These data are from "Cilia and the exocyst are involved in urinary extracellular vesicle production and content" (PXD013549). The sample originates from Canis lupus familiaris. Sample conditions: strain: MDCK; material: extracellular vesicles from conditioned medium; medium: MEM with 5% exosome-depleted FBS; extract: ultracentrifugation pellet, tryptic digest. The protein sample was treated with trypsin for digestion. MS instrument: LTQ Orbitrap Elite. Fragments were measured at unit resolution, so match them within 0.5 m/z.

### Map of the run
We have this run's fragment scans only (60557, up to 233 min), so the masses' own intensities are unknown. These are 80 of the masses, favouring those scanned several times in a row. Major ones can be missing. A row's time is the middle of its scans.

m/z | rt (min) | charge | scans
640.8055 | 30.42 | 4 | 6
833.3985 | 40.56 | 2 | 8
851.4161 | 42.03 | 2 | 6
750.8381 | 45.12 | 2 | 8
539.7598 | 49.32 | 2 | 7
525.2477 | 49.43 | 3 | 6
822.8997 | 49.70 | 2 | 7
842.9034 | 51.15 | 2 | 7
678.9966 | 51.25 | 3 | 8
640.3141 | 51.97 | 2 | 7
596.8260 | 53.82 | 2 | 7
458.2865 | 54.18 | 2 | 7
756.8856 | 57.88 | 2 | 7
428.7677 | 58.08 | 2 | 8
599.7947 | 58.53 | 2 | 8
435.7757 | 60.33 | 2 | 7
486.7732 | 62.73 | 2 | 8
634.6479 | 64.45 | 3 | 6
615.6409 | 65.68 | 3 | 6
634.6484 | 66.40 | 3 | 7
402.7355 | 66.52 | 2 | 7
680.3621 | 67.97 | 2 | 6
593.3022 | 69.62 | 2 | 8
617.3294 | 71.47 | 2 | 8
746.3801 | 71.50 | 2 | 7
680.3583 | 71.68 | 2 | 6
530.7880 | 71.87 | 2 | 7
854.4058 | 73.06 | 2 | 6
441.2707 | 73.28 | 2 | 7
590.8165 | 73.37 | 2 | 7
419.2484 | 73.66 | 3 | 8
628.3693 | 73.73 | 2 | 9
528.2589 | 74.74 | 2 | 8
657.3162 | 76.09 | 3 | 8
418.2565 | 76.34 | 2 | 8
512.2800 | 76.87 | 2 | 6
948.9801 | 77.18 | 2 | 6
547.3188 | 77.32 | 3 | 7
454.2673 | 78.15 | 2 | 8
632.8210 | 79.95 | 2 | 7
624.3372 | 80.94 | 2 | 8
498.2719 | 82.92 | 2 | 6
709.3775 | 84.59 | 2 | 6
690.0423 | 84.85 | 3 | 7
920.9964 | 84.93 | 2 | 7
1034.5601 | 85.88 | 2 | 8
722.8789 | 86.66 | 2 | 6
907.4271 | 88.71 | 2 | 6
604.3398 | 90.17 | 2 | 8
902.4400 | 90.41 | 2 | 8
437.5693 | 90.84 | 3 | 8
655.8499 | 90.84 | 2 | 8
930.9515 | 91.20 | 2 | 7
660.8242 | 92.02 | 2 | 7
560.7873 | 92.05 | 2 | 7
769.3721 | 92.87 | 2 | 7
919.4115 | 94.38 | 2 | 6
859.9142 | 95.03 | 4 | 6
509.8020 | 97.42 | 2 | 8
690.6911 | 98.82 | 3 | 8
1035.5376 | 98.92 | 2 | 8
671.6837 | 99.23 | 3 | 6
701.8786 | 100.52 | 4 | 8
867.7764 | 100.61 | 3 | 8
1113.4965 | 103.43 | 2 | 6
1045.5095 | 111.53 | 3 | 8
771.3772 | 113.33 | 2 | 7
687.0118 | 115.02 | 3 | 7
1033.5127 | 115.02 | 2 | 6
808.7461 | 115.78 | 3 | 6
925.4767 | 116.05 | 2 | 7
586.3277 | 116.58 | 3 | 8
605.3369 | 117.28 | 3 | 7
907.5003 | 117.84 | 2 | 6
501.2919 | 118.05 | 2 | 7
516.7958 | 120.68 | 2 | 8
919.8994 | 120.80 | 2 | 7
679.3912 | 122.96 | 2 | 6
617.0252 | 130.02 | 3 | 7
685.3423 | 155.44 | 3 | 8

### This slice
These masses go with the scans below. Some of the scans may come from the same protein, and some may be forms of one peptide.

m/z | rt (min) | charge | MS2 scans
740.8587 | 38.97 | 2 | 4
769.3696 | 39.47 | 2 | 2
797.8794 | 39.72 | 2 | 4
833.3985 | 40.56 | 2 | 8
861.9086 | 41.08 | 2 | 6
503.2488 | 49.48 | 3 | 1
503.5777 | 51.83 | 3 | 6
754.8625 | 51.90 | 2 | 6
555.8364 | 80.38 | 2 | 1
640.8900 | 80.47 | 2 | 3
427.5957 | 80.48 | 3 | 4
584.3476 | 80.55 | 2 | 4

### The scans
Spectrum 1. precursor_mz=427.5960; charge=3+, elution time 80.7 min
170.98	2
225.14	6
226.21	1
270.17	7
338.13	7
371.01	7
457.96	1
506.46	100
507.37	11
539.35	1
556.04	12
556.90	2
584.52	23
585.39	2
Peaks accounted for: y8++ at 506.46; y10++ at 584.52; y9++ at 556.04; y8+++ at 338.13; y9+++ at 371.01; b2 at 170.98
Peptide: LGVPVREELLR
Probability correct: 90%

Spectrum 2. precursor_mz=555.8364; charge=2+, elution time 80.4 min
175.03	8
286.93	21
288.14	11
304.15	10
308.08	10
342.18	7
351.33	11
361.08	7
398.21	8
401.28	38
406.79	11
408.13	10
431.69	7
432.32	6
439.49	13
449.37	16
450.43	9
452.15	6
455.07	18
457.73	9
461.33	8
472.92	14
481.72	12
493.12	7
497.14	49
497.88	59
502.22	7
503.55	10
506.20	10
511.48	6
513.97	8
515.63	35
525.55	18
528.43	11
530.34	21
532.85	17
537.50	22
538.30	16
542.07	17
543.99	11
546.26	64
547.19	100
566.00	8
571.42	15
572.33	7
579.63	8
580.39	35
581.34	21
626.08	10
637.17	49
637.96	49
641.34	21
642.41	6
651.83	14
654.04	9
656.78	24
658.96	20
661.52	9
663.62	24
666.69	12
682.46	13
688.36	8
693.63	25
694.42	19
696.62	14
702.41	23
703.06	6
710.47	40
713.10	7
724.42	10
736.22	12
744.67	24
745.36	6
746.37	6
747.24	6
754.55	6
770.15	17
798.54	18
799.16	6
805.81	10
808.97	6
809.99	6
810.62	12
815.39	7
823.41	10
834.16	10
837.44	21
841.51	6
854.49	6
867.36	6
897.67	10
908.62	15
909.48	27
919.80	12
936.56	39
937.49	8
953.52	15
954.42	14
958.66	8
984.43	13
Peaks accounted for: prec-H2O++ at 547.19; b6 at 710.47; b8 at 936.56; y3 at 401.28; y5-H2O at 641.34; y4 at 530.34; b7 at 823.41; y1 at 175.03; b8 isotope at 937.49; y6 at 815.39
Peptide: VPVREELLR
Probability correct: 99%

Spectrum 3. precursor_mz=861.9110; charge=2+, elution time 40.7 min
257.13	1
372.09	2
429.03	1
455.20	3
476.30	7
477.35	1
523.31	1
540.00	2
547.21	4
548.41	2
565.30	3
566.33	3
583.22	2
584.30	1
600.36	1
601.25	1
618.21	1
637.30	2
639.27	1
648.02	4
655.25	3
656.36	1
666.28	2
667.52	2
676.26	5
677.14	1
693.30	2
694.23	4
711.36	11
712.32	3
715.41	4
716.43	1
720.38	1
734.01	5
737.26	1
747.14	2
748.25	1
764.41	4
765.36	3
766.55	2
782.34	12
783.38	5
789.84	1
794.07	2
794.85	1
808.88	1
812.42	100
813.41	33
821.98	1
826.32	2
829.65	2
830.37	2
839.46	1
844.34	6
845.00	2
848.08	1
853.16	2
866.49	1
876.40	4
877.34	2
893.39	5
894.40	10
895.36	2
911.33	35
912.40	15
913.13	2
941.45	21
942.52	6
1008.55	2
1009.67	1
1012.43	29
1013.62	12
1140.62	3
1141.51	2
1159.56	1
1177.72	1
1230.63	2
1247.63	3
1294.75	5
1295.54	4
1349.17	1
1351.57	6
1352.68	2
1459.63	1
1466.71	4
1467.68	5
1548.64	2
Peaks accounted for: y8 at 812.42; b9 at 911.33; y8 isotope at 813.41; y10 at 1012.43; y9 at 941.45; b9 isotope at 912.40; b8 at 782.34; y10 isotope at 1013.62; b7 at 711.36; b9-NH3 at 894.40; y4 at 476.30; y9 isotope at 942.52; y14 at 1351.57; y14++ at 676.26; y13 at 1294.75; b9-H2O at 893.39; y15++ at 734.01; b8 isotope at 783.38; y15 isotope at 1467.68; y13++ at 648.02; b8-H2O at 764.41; y15 at 1466.71; y7 at 715.41; y5 at 547.21; b7-NH3 at 694.23; b13 at 1247.63; b6-NH3 at 566.33; y11 at 1140.62; b7 isotope at 712.32; b6-H2O at 565.30; b9-NH3 isotope at 895.36; b3 at 372.09; b7-H2O at 693.30; y11 isotope at 1141.51; y14 isotope at 1352.68; y5 isotope at 548.41; y7 isotope at 716.43; y4 isotope at 477.35
Peptide: (cam)-AQDGPGQAEPPAATEAR
Probability correct: 55%

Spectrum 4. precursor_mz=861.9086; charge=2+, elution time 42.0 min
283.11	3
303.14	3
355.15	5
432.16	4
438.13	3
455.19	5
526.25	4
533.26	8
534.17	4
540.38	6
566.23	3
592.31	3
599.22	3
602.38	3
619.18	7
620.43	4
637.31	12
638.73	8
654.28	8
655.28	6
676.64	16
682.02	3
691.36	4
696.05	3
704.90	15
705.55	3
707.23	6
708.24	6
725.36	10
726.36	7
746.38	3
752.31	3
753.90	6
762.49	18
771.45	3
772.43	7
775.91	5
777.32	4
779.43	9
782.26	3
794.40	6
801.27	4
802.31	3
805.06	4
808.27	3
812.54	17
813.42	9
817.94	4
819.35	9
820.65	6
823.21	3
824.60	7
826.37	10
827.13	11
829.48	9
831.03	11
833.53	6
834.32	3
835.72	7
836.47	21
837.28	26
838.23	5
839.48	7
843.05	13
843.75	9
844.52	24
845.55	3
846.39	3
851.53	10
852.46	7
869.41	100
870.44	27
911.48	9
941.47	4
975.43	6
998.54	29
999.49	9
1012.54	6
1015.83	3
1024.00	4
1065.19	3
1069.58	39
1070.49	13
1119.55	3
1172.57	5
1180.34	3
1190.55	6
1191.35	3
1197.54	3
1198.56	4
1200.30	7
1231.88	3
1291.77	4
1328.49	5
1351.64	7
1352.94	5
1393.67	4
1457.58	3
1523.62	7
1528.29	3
Peaks accounted for: y8 at 869.41; y10 at 1069.58; y9 at 998.54; y8 isotope at 870.44; b9-NH3 at 837.28; b9-H2O at 836.47; y15++ at 762.49; y13++ at 676.64; y14++ at 704.90; y10 isotope at 1070.49; b7-NH3 at 637.31; b8 at 725.36; y16++ or a9 at 826.37; y8-H2O at 851.53; y9 isotope at 999.49; b7 at 654.28; y4 at 533.26; y15 at 1523.62; y13 at 1351.64; y7 at 772.43; b13 at 1190.55; b13-H2O at 1172.57; b9-NH3 isotope at 838.23; b4-NH3 at 355.15; b14 at 1291.77; y3 at 432.16; b6 at 526.25; b12 at 1119.55; y11 at 1197.54
Peptide: AQDGPGQAEPPAATE(cam)AR
Probability correct: 60%

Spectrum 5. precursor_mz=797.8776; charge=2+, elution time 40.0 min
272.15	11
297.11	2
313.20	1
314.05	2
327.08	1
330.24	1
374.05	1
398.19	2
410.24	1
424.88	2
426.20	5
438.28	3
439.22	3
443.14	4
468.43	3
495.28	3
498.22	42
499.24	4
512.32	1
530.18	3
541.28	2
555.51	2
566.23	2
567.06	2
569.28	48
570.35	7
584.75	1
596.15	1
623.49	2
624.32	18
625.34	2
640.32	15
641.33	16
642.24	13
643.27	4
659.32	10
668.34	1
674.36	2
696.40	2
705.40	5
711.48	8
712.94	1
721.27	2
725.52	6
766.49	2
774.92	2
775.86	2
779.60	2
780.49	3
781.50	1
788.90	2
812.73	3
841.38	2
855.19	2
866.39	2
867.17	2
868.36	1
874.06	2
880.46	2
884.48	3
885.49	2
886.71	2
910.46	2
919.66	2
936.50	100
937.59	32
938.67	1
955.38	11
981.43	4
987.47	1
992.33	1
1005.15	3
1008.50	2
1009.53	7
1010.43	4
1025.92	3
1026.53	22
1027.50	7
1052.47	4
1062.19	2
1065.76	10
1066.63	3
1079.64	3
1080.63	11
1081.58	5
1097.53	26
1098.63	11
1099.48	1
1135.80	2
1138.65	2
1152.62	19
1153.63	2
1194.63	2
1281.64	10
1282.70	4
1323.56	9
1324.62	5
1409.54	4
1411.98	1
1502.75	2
Peaks accounted for: y9 at 936.50; y5 at 569.28; y4 at 498.22; y9 isotope at 937.59; b12 at 1097.53; b11 at 1026.53; y11 at 1152.62; b7-H2O at 641.33; y6 at 640.32; b12-NH3 at 1080.63; b12 isotope at 1098.63; y2 at 272.15; b10 at 955.38; y12 at 1281.64; b7 at 659.32; b14 at 1323.56; y7 at 711.48; y5 isotope at 570.35; b11-NH3 at 1009.53; b11 isotope at 1027.50; b5-NH3 at 426.20; y14++ at 705.40; b12-NH3 isotope at 1081.58; b14 isotope at 1324.62; y4 isotope at 499.24; b11-NH3 isotope at 1010.43; b5 at 443.14; y12 isotope at 1282.70; y14 at 1409.54; b12-H2O at 1079.64; b9 at 884.48; b6 at 530.18; b11-H2O at 1008.50; y14-H2O++ at 696.40; y11 isotope at 1153.63
Peptide: (cam)-GAGAESEPQAAAPEPR
Probability correct: 45%

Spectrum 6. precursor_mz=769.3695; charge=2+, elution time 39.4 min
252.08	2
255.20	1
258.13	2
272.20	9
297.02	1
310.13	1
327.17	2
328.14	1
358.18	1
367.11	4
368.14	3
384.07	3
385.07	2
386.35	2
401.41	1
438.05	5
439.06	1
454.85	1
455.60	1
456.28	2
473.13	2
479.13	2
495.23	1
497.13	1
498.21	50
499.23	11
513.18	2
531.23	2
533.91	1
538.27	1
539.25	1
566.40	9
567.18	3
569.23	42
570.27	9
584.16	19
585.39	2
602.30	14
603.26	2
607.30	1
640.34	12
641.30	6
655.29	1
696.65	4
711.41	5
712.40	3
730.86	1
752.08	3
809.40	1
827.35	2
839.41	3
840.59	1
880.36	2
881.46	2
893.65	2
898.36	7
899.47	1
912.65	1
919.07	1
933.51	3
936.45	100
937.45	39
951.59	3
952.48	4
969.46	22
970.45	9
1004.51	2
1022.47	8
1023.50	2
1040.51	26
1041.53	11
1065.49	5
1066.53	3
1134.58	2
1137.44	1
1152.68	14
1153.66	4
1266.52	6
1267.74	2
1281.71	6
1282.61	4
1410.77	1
Peaks accounted for: y9 at 936.45; y4 at 498.21; y5 at 569.23; y9 isotope at 937.45; b12 at 1040.51; b11 at 969.46; b7-H2O at 584.16; y11 at 1152.68; b7 at 602.30; y6 at 640.34; y4 isotope at 499.23; b12 isotope at 1041.53; b11 isotope at 970.45; y5 isotope at 570.27; y2 at 272.20; b12-H2O at 1022.47; b10 at 898.36; b14 at 1266.52; y12 at 1281.71; y10 at 1065.49; y7 at 711.41; y12 isotope at 1282.61; y11 isotope at 1153.66; b11-NH3 at 952.48; b11-H2O at 951.59; y10 isotope at 1066.53; y7 isotope at 712.40; y3-NH3 at 384.07; y8 at 839.41; b9 at 827.35; b5 at 386.35; b10-H2O at 880.36; b7 isotope at 603.26; y8 isotope at 840.59; b10 isotope at 899.47
Peptide: GAGAESEPQAAAPEPR
Probability correct: 99%

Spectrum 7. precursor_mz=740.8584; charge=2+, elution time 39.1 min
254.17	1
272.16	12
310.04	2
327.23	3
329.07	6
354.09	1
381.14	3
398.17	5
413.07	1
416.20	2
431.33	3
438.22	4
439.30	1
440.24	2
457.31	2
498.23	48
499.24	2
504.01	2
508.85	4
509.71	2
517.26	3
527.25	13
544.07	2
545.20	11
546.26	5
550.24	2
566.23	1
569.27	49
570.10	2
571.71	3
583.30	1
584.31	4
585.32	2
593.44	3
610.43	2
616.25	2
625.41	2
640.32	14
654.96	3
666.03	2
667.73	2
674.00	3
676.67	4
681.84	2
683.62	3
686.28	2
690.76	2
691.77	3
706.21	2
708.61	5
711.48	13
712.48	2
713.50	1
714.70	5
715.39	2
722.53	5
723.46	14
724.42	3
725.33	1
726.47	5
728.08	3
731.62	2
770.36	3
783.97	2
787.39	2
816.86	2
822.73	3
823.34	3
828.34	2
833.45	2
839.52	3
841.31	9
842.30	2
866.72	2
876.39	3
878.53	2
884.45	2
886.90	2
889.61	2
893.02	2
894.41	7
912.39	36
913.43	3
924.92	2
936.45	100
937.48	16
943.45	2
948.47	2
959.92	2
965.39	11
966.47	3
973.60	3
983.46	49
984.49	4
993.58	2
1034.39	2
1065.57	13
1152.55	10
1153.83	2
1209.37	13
Compared with scan 6, the neutral mass is about 57.02 Da lighter. Shared peaks include that scan's y4, y5, y6, y7, y8, y9, y10 and y11. Moved by the same mass: scan 6's b5 to 329.07 (b4 here), b7 to 545.20 (b6 here), b9 to 770.36 (b8 here), b10 to 841.31 (b9 here), b11 to 912.39 (b10 here).
Peaks accounted for: y9 at 936.45; y5 at 569.27; b11 at 983.46; y4 at 498.23; b10 at 912.39; y9 isotope at 937.48; y6 at 640.32; y7 at 711.48; y10 at 1065.57; b6-H2O at 527.25; b13 at 1209.37; y2 at 272.16; b6 at 545.20; b11-H2O at 965.39; y11 at 1152.55; b9 at 841.31; b10-H2O at 894.41; b4 at 329.07; b6 isotope at 546.26; b5-H2O at 398.17; b11 isotope at 984.49; b8 at 770.36; b10 isotope at 913.43; b9-H2O at 823.34; y8 at 839.52; a6 at 517.26; y5 isotope at 570.10; b5 at 416.20; y4 isotope at 499.24; b9 isotope at 842.30; y7 isotope at 712.48
Peptide: AGAESEPQAAAPEPR
Probability correct: 99%

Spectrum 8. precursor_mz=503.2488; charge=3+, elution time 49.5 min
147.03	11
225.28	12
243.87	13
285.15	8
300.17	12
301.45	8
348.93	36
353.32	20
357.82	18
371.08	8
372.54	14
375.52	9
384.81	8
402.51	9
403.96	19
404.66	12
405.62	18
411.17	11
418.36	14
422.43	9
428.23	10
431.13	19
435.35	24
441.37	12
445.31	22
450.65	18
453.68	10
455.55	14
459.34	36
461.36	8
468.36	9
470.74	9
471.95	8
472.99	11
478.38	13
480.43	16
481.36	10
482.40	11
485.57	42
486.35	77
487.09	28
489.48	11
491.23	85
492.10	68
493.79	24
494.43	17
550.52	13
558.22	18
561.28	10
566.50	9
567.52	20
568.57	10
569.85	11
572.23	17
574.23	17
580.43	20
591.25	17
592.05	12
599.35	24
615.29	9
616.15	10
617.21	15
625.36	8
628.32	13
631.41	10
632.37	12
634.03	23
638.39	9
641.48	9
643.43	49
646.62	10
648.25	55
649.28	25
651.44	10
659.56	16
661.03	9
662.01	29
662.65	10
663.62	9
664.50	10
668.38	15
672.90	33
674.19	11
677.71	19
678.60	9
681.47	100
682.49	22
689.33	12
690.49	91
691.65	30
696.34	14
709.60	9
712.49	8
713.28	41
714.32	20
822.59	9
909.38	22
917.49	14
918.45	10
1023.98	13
Peaks accounted for: b13++ at 681.47; y13++ at 690.49; y4 at 486.35; b7 at 648.25; y6 at 713.28; y3 at 348.93; y8++ at 459.34; y12++ at 662.01; b7 isotope at 649.28; y5 at 599.35; b9 at 909.38; b11++ at 580.43; y6 isotope at 714.32; b6 at 591.25; y8 at 917.49; y1 at 147.03; y8 isotope at 918.45; b5 at 428.23; b4 at 371.08
Peptide: KGANGYGFNLHSDK
Probability correct: 99%

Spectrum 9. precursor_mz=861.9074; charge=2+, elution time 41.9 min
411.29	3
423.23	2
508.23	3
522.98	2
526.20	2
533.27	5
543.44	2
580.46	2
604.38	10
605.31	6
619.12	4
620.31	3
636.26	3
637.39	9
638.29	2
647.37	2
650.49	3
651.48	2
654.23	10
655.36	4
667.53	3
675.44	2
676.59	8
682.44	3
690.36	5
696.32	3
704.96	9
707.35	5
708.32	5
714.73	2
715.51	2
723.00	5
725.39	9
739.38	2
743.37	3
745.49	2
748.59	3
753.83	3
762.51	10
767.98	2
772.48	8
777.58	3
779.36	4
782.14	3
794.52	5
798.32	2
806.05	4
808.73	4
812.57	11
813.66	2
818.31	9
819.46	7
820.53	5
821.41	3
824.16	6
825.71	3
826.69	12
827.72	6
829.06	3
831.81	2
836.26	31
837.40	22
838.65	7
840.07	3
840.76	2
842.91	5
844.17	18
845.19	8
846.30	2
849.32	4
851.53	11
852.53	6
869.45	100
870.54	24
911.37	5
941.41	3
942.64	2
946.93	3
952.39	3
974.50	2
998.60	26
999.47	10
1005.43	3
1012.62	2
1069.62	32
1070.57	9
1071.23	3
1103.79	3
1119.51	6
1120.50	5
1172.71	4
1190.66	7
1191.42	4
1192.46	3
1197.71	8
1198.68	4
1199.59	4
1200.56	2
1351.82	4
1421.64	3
Peaks accounted for: y8 at 869.45; y10 at 1069.62; y9 at 998.60; y8 isotope at 870.54; y16++ at 826.69; y8-H2O at 851.53; y5 at 604.38; b7 at 654.23; y9 isotope at 999.47; y15++ at 762.51; y10 isotope at 1070.57; y14++ at 704.96; b8 at 725.39; b7-NH3 at 637.39; y13++ at 676.59; y11 at 1197.71; y7 at 772.48; b13 at 1190.66; b12 at 1119.51; b8-H2O at 707.35; y4 at 533.27; b12 isotope at 1120.50; b13-H2O at 1172.71; y13 at 1351.82; b7 isotope at 655.36; y11 isotope at 1198.68; b6-H2O at 508.23; b7-H2O at 636.26; y6 at 675.44; b7-NH3 isotope at 638.29
Peptide: AQDGPGQAEPPAATE(cam)AR
Probability correct: 70%

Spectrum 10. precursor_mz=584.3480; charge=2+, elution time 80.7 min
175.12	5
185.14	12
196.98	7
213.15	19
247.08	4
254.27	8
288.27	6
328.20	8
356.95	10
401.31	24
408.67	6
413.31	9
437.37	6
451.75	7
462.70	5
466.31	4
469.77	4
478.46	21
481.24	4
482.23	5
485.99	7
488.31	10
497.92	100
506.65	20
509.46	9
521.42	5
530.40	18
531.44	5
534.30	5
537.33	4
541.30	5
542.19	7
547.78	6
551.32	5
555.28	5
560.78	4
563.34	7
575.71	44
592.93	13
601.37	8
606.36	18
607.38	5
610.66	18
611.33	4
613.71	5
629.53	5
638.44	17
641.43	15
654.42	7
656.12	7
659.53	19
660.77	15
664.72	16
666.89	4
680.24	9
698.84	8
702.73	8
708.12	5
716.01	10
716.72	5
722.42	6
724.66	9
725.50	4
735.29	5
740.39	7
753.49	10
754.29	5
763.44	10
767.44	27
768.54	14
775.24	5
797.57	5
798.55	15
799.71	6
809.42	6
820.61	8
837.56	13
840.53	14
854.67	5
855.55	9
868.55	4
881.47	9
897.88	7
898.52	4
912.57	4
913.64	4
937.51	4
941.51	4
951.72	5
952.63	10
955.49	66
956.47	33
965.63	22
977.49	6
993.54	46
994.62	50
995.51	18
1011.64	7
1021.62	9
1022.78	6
Relative to scan 2, the neutral mass is about 57.02 Da heavier. Shared peaks include that scan's y1, y3 and y4. Shifted by that mass: scan 2's b6 to 767.44 (b7 here), b8 to 993.54 (b9 here).
Peaks accounted for: y8-NH3 at 994.62; b9 at 993.54; prec-H2O++ at 575.71; b7 at 767.44; y3 at 401.31; a9 at 965.63; y8++ at 506.65; y5 at 659.53; y4 at 530.40; y8-NH3 isotope at 995.51; b6 at 638.44; y5-H2O at 641.43; b7 isotope at 768.54; b5 at 509.46; b3 at 254.27; y8 at 1011.64; y2 at 288.27; y6-H2O at 797.57; y1 at 175.12; y4 isotope at 531.44
Peptide: GVPVREELLR
Probability correct: 99%

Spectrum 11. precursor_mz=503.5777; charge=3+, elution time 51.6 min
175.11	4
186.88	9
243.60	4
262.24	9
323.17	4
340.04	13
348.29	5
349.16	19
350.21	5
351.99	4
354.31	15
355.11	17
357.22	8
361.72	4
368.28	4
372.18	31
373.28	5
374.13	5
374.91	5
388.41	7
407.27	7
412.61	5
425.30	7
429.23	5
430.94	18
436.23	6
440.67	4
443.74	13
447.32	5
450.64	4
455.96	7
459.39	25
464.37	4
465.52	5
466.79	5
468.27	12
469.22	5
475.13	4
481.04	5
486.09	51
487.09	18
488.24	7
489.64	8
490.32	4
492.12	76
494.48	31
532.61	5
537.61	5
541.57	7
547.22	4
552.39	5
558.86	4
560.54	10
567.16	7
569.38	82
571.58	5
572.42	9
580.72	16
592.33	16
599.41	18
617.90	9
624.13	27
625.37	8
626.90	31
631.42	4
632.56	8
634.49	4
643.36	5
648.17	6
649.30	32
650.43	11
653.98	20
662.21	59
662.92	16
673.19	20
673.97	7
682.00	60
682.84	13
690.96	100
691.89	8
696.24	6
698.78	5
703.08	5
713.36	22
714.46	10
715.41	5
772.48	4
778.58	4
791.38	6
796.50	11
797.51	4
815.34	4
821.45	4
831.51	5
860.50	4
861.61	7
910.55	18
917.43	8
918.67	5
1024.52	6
Compared with scan 8, this peptide measures about 0.99 Da heavier. Shared peaks include that scan's y3, y4, y5, y6, y8, y8++, y12++ and y13++.
Peaks accounted for: y13++ at 690.96; y10++ at 569.38; b13++ at 682.00; y12++ at 662.21; y4 at 486.09; b7 at 649.30; y11++ at 626.90; b4 at 372.18; b12++ at 624.13; y8++ at 459.39; y6 at 713.36; y3 at 349.16; y4 isotope at 487.09; y5 at 599.41; y7++ at 430.94; b9 at 910.55; b4-NH3 or y9-H2O+++ at 355.11; b11++ at 580.72; b6 at 592.33; y4-H2O at 468.27; b8 at 796.50; b7 isotope at 650.43; y6 isotope at 714.46; b4++ at 186.88; y2 at 262.24; y11-H2O++ at 617.90; y8 at 917.43; y3 isotope at 350.21; b4 isotope at 373.28; b5 at 429.23; b8 isotope at 797.51; y7 at 860.50
Peptide: KGAN(deam)GYGFNLHSDK
Probability correct: 99%

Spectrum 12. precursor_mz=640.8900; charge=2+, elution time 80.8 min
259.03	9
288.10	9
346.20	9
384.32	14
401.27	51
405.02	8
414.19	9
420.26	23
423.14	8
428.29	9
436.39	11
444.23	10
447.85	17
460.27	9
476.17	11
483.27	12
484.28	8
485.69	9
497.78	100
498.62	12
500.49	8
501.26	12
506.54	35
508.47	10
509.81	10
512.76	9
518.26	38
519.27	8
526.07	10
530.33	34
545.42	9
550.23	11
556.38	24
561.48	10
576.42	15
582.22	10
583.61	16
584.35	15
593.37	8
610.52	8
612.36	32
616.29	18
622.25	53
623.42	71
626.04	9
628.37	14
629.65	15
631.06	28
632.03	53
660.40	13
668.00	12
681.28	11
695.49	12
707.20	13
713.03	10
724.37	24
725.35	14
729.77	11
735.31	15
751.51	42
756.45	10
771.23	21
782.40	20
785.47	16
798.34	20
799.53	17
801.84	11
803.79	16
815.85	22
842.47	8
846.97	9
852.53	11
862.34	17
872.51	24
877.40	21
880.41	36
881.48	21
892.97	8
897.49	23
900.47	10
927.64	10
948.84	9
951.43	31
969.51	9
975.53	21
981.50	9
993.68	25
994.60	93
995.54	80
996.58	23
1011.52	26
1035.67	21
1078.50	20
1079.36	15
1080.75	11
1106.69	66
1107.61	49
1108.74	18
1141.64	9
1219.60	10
Compared with scan 10, this peptide measures about 113.08 Da heavier. Recurring here: scan 10's y2, y3, y4, y8 and y8++. Moved by the same mass: that scan's b5 to 622.25 (b6 here), b6 to 751.51 (b7 here), b7 to 880.41 (b8 here), b9 to 1106.69 (b10 here).
Peaks accounted for: b10 at 1106.69; b6 at 622.25; prec-H2O++ at 632.03; y3 at 401.27; b10 isotope at 1107.61; b7 at 751.51; b8 at 880.41; y8++ at 506.54; y4 at 530.33; y8 at 1011.52; b8 isotope at 881.48; b9-H2O at 975.53; y2 at 288.10
Peptide: LGVPVREELLR
Probability correct: 99%

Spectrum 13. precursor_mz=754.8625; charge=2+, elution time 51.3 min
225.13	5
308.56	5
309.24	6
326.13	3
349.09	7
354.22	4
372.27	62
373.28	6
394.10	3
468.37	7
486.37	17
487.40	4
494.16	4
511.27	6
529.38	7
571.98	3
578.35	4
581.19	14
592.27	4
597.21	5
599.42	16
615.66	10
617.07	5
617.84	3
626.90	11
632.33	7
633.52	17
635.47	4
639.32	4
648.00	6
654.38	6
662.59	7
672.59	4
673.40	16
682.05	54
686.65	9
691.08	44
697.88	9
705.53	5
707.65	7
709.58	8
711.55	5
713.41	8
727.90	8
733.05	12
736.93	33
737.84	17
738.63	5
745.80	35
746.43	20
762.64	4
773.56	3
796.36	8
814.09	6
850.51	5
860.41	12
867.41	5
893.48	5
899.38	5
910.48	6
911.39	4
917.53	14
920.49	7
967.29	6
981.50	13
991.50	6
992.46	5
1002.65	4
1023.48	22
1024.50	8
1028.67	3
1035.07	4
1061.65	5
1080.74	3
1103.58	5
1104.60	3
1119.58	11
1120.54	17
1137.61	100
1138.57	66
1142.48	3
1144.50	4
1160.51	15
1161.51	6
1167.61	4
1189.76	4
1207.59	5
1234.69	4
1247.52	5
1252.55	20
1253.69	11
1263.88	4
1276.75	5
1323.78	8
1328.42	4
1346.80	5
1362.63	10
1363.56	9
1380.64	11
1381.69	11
The same neutral mass as scan 11, in a different charge state and at about the same time. Shared peaks include that scan's y3, y4, y5, y6, y7, y8, y11++ and y13++.
Peaks accounted for: y10 at 1137.61; y10 isotope at 1138.57; b4 at 372.27; b13++ or y13-H2O++ at 682.05; y13++ at 691.08; prec-H2O++ at 745.80; b10 at 1023.48; y11 at 1252.55; y4 at 486.37; y10-NH3 at 1120.54; y5 at 599.42; b11 at 1160.51; y8 at 917.53; y7 at 860.41; y13 isotope at 1381.69; y13 at 1380.64; y10-H2O at 1119.58; y11 isotope at 1253.69; y11++ at 626.90; b13 at 1362.63; b13 isotope at 1363.56; b10 isotope at 1024.50; y6 at 713.41; b8 at 796.36; y12 at 1323.78; y3 at 349.09; b7-NH3 at 632.33; b11 isotope at 1161.51; b4 isotope at 373.28; b9 at 910.48; b9-NH3 at 893.48; b12 at 1247.52; b6 at 592.27; b4-H2O at 354.22; y4 isotope at 487.40; y11-H2O at 1234.69
Peptide: KGAN(deam)GYGFNLHSDK
Probability correct: 99%

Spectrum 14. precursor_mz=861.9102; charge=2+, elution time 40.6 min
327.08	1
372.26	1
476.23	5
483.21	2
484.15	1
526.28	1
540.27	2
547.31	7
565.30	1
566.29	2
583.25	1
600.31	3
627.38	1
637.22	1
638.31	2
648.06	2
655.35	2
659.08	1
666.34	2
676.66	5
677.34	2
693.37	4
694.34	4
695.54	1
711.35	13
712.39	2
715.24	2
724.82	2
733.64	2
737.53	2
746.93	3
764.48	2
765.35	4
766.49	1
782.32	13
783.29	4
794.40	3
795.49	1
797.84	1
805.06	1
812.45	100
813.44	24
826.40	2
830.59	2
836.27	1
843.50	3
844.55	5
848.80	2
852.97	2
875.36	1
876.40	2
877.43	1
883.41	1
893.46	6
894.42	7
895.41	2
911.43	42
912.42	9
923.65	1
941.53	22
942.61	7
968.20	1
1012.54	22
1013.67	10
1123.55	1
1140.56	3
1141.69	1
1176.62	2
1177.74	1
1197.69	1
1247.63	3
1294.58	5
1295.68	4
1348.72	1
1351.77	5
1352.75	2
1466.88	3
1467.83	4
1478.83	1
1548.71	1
Peaks accounted for: y8 at 812.45; b9 at 911.43; y8 isotope at 813.44; y9 at 941.53; y10 at 1012.54; b7 at 711.35; b8 at 782.32; y10 isotope at 1013.67; b9 isotope at 912.42; y5 at 547.31; b9-NH3 at 894.42; y9 isotope at 942.61; b9-H2O at 893.46; y14 at 1351.77; y13 at 1294.58; y4 at 476.23; b7-NH3 at 694.34; b7-H2O at 693.37; y13 isotope at 1295.68; b8 isotope at 783.29; b8-NH3 at 765.35; y6-H2O at 600.31; y8-H2O at 794.40; y11 at 1140.56; b13 at 1247.63; b7 isotope at 712.39; b8-H2O at 764.48; y14 isotope at 1352.75; prec-H2O++ at 852.97; b9-NH3 isotope at 895.41; y11 isotope at 1141.69; b8-NH3 isotope at 766.49
Peptide: (cam)-AQDGPGQAEPPAATEAR
Probability correct: 70%

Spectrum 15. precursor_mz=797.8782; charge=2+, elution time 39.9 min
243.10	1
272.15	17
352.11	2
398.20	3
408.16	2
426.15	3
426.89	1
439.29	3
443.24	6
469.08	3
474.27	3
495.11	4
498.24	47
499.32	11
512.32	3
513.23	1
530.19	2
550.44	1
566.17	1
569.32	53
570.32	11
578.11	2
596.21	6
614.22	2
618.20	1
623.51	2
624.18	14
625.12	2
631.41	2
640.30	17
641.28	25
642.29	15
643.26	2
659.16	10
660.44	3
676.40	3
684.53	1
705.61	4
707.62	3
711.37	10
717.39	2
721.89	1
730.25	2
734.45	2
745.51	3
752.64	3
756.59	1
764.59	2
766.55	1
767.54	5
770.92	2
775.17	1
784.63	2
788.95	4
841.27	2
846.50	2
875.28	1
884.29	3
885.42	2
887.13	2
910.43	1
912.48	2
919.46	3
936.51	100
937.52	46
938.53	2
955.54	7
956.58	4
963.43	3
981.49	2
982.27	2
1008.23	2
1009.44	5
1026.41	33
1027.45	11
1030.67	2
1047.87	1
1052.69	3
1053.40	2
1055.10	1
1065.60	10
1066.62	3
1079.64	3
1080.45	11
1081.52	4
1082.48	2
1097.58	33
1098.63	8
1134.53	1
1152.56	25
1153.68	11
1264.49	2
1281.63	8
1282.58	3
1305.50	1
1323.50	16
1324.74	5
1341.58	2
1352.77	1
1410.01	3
Against scan 6, this peptide measures about 57.02 Da heavier. The peaks in common include scan 6's y4, y5, y6, y7, y9, y10, y11 and y12. Moved by the same mass: that scan's b5 to 443.24, b7 to 659.16, b9 to 884.29, b10 to 955.54, b11 to 1026.41.
Peaks accounted for: y9 at 936.51; y5 at 569.32; y4 at 498.24; y9 isotope at 937.52; b11 at 1026.41; b12 at 1097.58; y11 at 1152.56; b7-H2O at 641.28; y6 at 640.30; y2 at 272.15; b14 at 1323.50; b12-NH3 at 1080.45; b11 isotope at 1027.45; y4 isotope at 499.32; y11 isotope at 1153.68; y5 isotope at 570.32; y10 at 1065.60; b7 at 659.16; y7 at 711.37; b12 isotope at 1098.63; y12 at 1281.63; b10 at 955.54; b5 at 443.24; b11-NH3 at 1009.44; b10 isotope at 956.58; prec-H2O++ at 788.95; b12-NH3 isotope at 1081.52; b6-H2O at 512.32; y12 isotope at 1282.58; b9 at 884.29; b5-NH3 at 426.15; y9-NH3 at 919.46; y10 isotope at 1066.62; a7 at 631.41; b9 isotope at 885.42; b6-H2O isotope at 513.23
Peptide: (cam)-GAGAESEPQAAAPEPR
Probability correct: 65%

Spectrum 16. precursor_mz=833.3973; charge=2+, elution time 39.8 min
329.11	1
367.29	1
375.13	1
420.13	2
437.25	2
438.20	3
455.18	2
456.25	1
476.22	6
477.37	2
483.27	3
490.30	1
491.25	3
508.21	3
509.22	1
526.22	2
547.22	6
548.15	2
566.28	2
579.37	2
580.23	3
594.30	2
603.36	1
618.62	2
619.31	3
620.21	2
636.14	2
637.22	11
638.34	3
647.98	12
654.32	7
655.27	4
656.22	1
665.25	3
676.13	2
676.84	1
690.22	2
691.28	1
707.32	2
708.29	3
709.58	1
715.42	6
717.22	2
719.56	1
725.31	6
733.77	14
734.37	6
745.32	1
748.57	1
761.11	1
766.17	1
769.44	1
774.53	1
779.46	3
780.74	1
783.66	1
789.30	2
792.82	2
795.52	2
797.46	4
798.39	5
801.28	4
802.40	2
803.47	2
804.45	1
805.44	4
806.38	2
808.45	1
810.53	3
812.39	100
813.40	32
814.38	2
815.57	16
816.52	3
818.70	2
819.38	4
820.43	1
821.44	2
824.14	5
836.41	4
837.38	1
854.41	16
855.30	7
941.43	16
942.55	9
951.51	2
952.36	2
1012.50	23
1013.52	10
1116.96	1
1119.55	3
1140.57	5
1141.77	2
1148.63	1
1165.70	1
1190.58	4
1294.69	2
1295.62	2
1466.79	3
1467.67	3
Peaks accounted for: y8 at 812.39; y8 isotope at 813.40; y10 at 1012.50; b9 at 854.41; y9 at 941.43; y15++ at 733.77; y13++ at 647.98; b7-NH3 at 637.22; y10 isotope at 1013.52; y9 isotope at 942.55; b9 isotope at 855.30; b7 at 654.32; y4 at 476.22; y5 at 547.22; y7 at 715.42; b8 at 725.31; y11 at 1140.57; b13 at 1190.58; b9-H2O at 836.41; b7-NH3 isotope at 638.34; y15 at 1466.79; b6-H2O at 508.21; b12 at 1119.55; y15 isotope at 1467.67; b8-NH3 at 708.29; y13 at 1294.69; b8-H2O at 707.32; y4 isotope at 477.37; y11 isotope at 1141.77; y5 isotope at 548.15; y13 isotope at 1295.62
Peptide: AQDGPGQAEPPAATEAR
Probability correct: 99%

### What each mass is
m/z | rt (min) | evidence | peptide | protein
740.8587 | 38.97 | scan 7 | AGAESEPQAAAPEPR | NHERF1
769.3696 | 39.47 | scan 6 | GAGAESEPQAAAPEPR | NHERF1
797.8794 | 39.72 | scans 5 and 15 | (cam)-GAGAESEPQAAAPEPR (uncertain) | NHERF1, if the peptide is right
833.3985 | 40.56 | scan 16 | AQDGPGQAEPPAATEAR | NHERF1
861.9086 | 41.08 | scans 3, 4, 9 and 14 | (cam)-AQDGPGQAEPPAATEAR (uncertain) | NHERF1, if the peptide is right
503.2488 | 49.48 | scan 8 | KGANGYGFNLHSDK | NHERF1
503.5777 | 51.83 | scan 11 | KGAN(deam)GYGFNLHSDK | NHERF1
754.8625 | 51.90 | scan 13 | KGAN(deam)GYGFNLHSDK | NHERF1
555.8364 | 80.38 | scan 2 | VPVREELLR | NHERF1
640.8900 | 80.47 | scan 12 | LGVPVREELLR | NHERF1
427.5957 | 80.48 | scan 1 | LGVPVREELLR | NHERF1
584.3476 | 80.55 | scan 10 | GVPVREELLR | NHERF1

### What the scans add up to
- Scans 1, 2, 6, 7, 8, 10, 11, 12, 13 and 16: 7 peptides of Na(+)/H(+) exchange regulatory cofactor NHE-RF (NHERF1, A0A8P0SA85). These scans cover residues 102-145 and 166-179 of its 366 residues. Scans 3, 4, 5, 9, 14 and 15 may belong here too.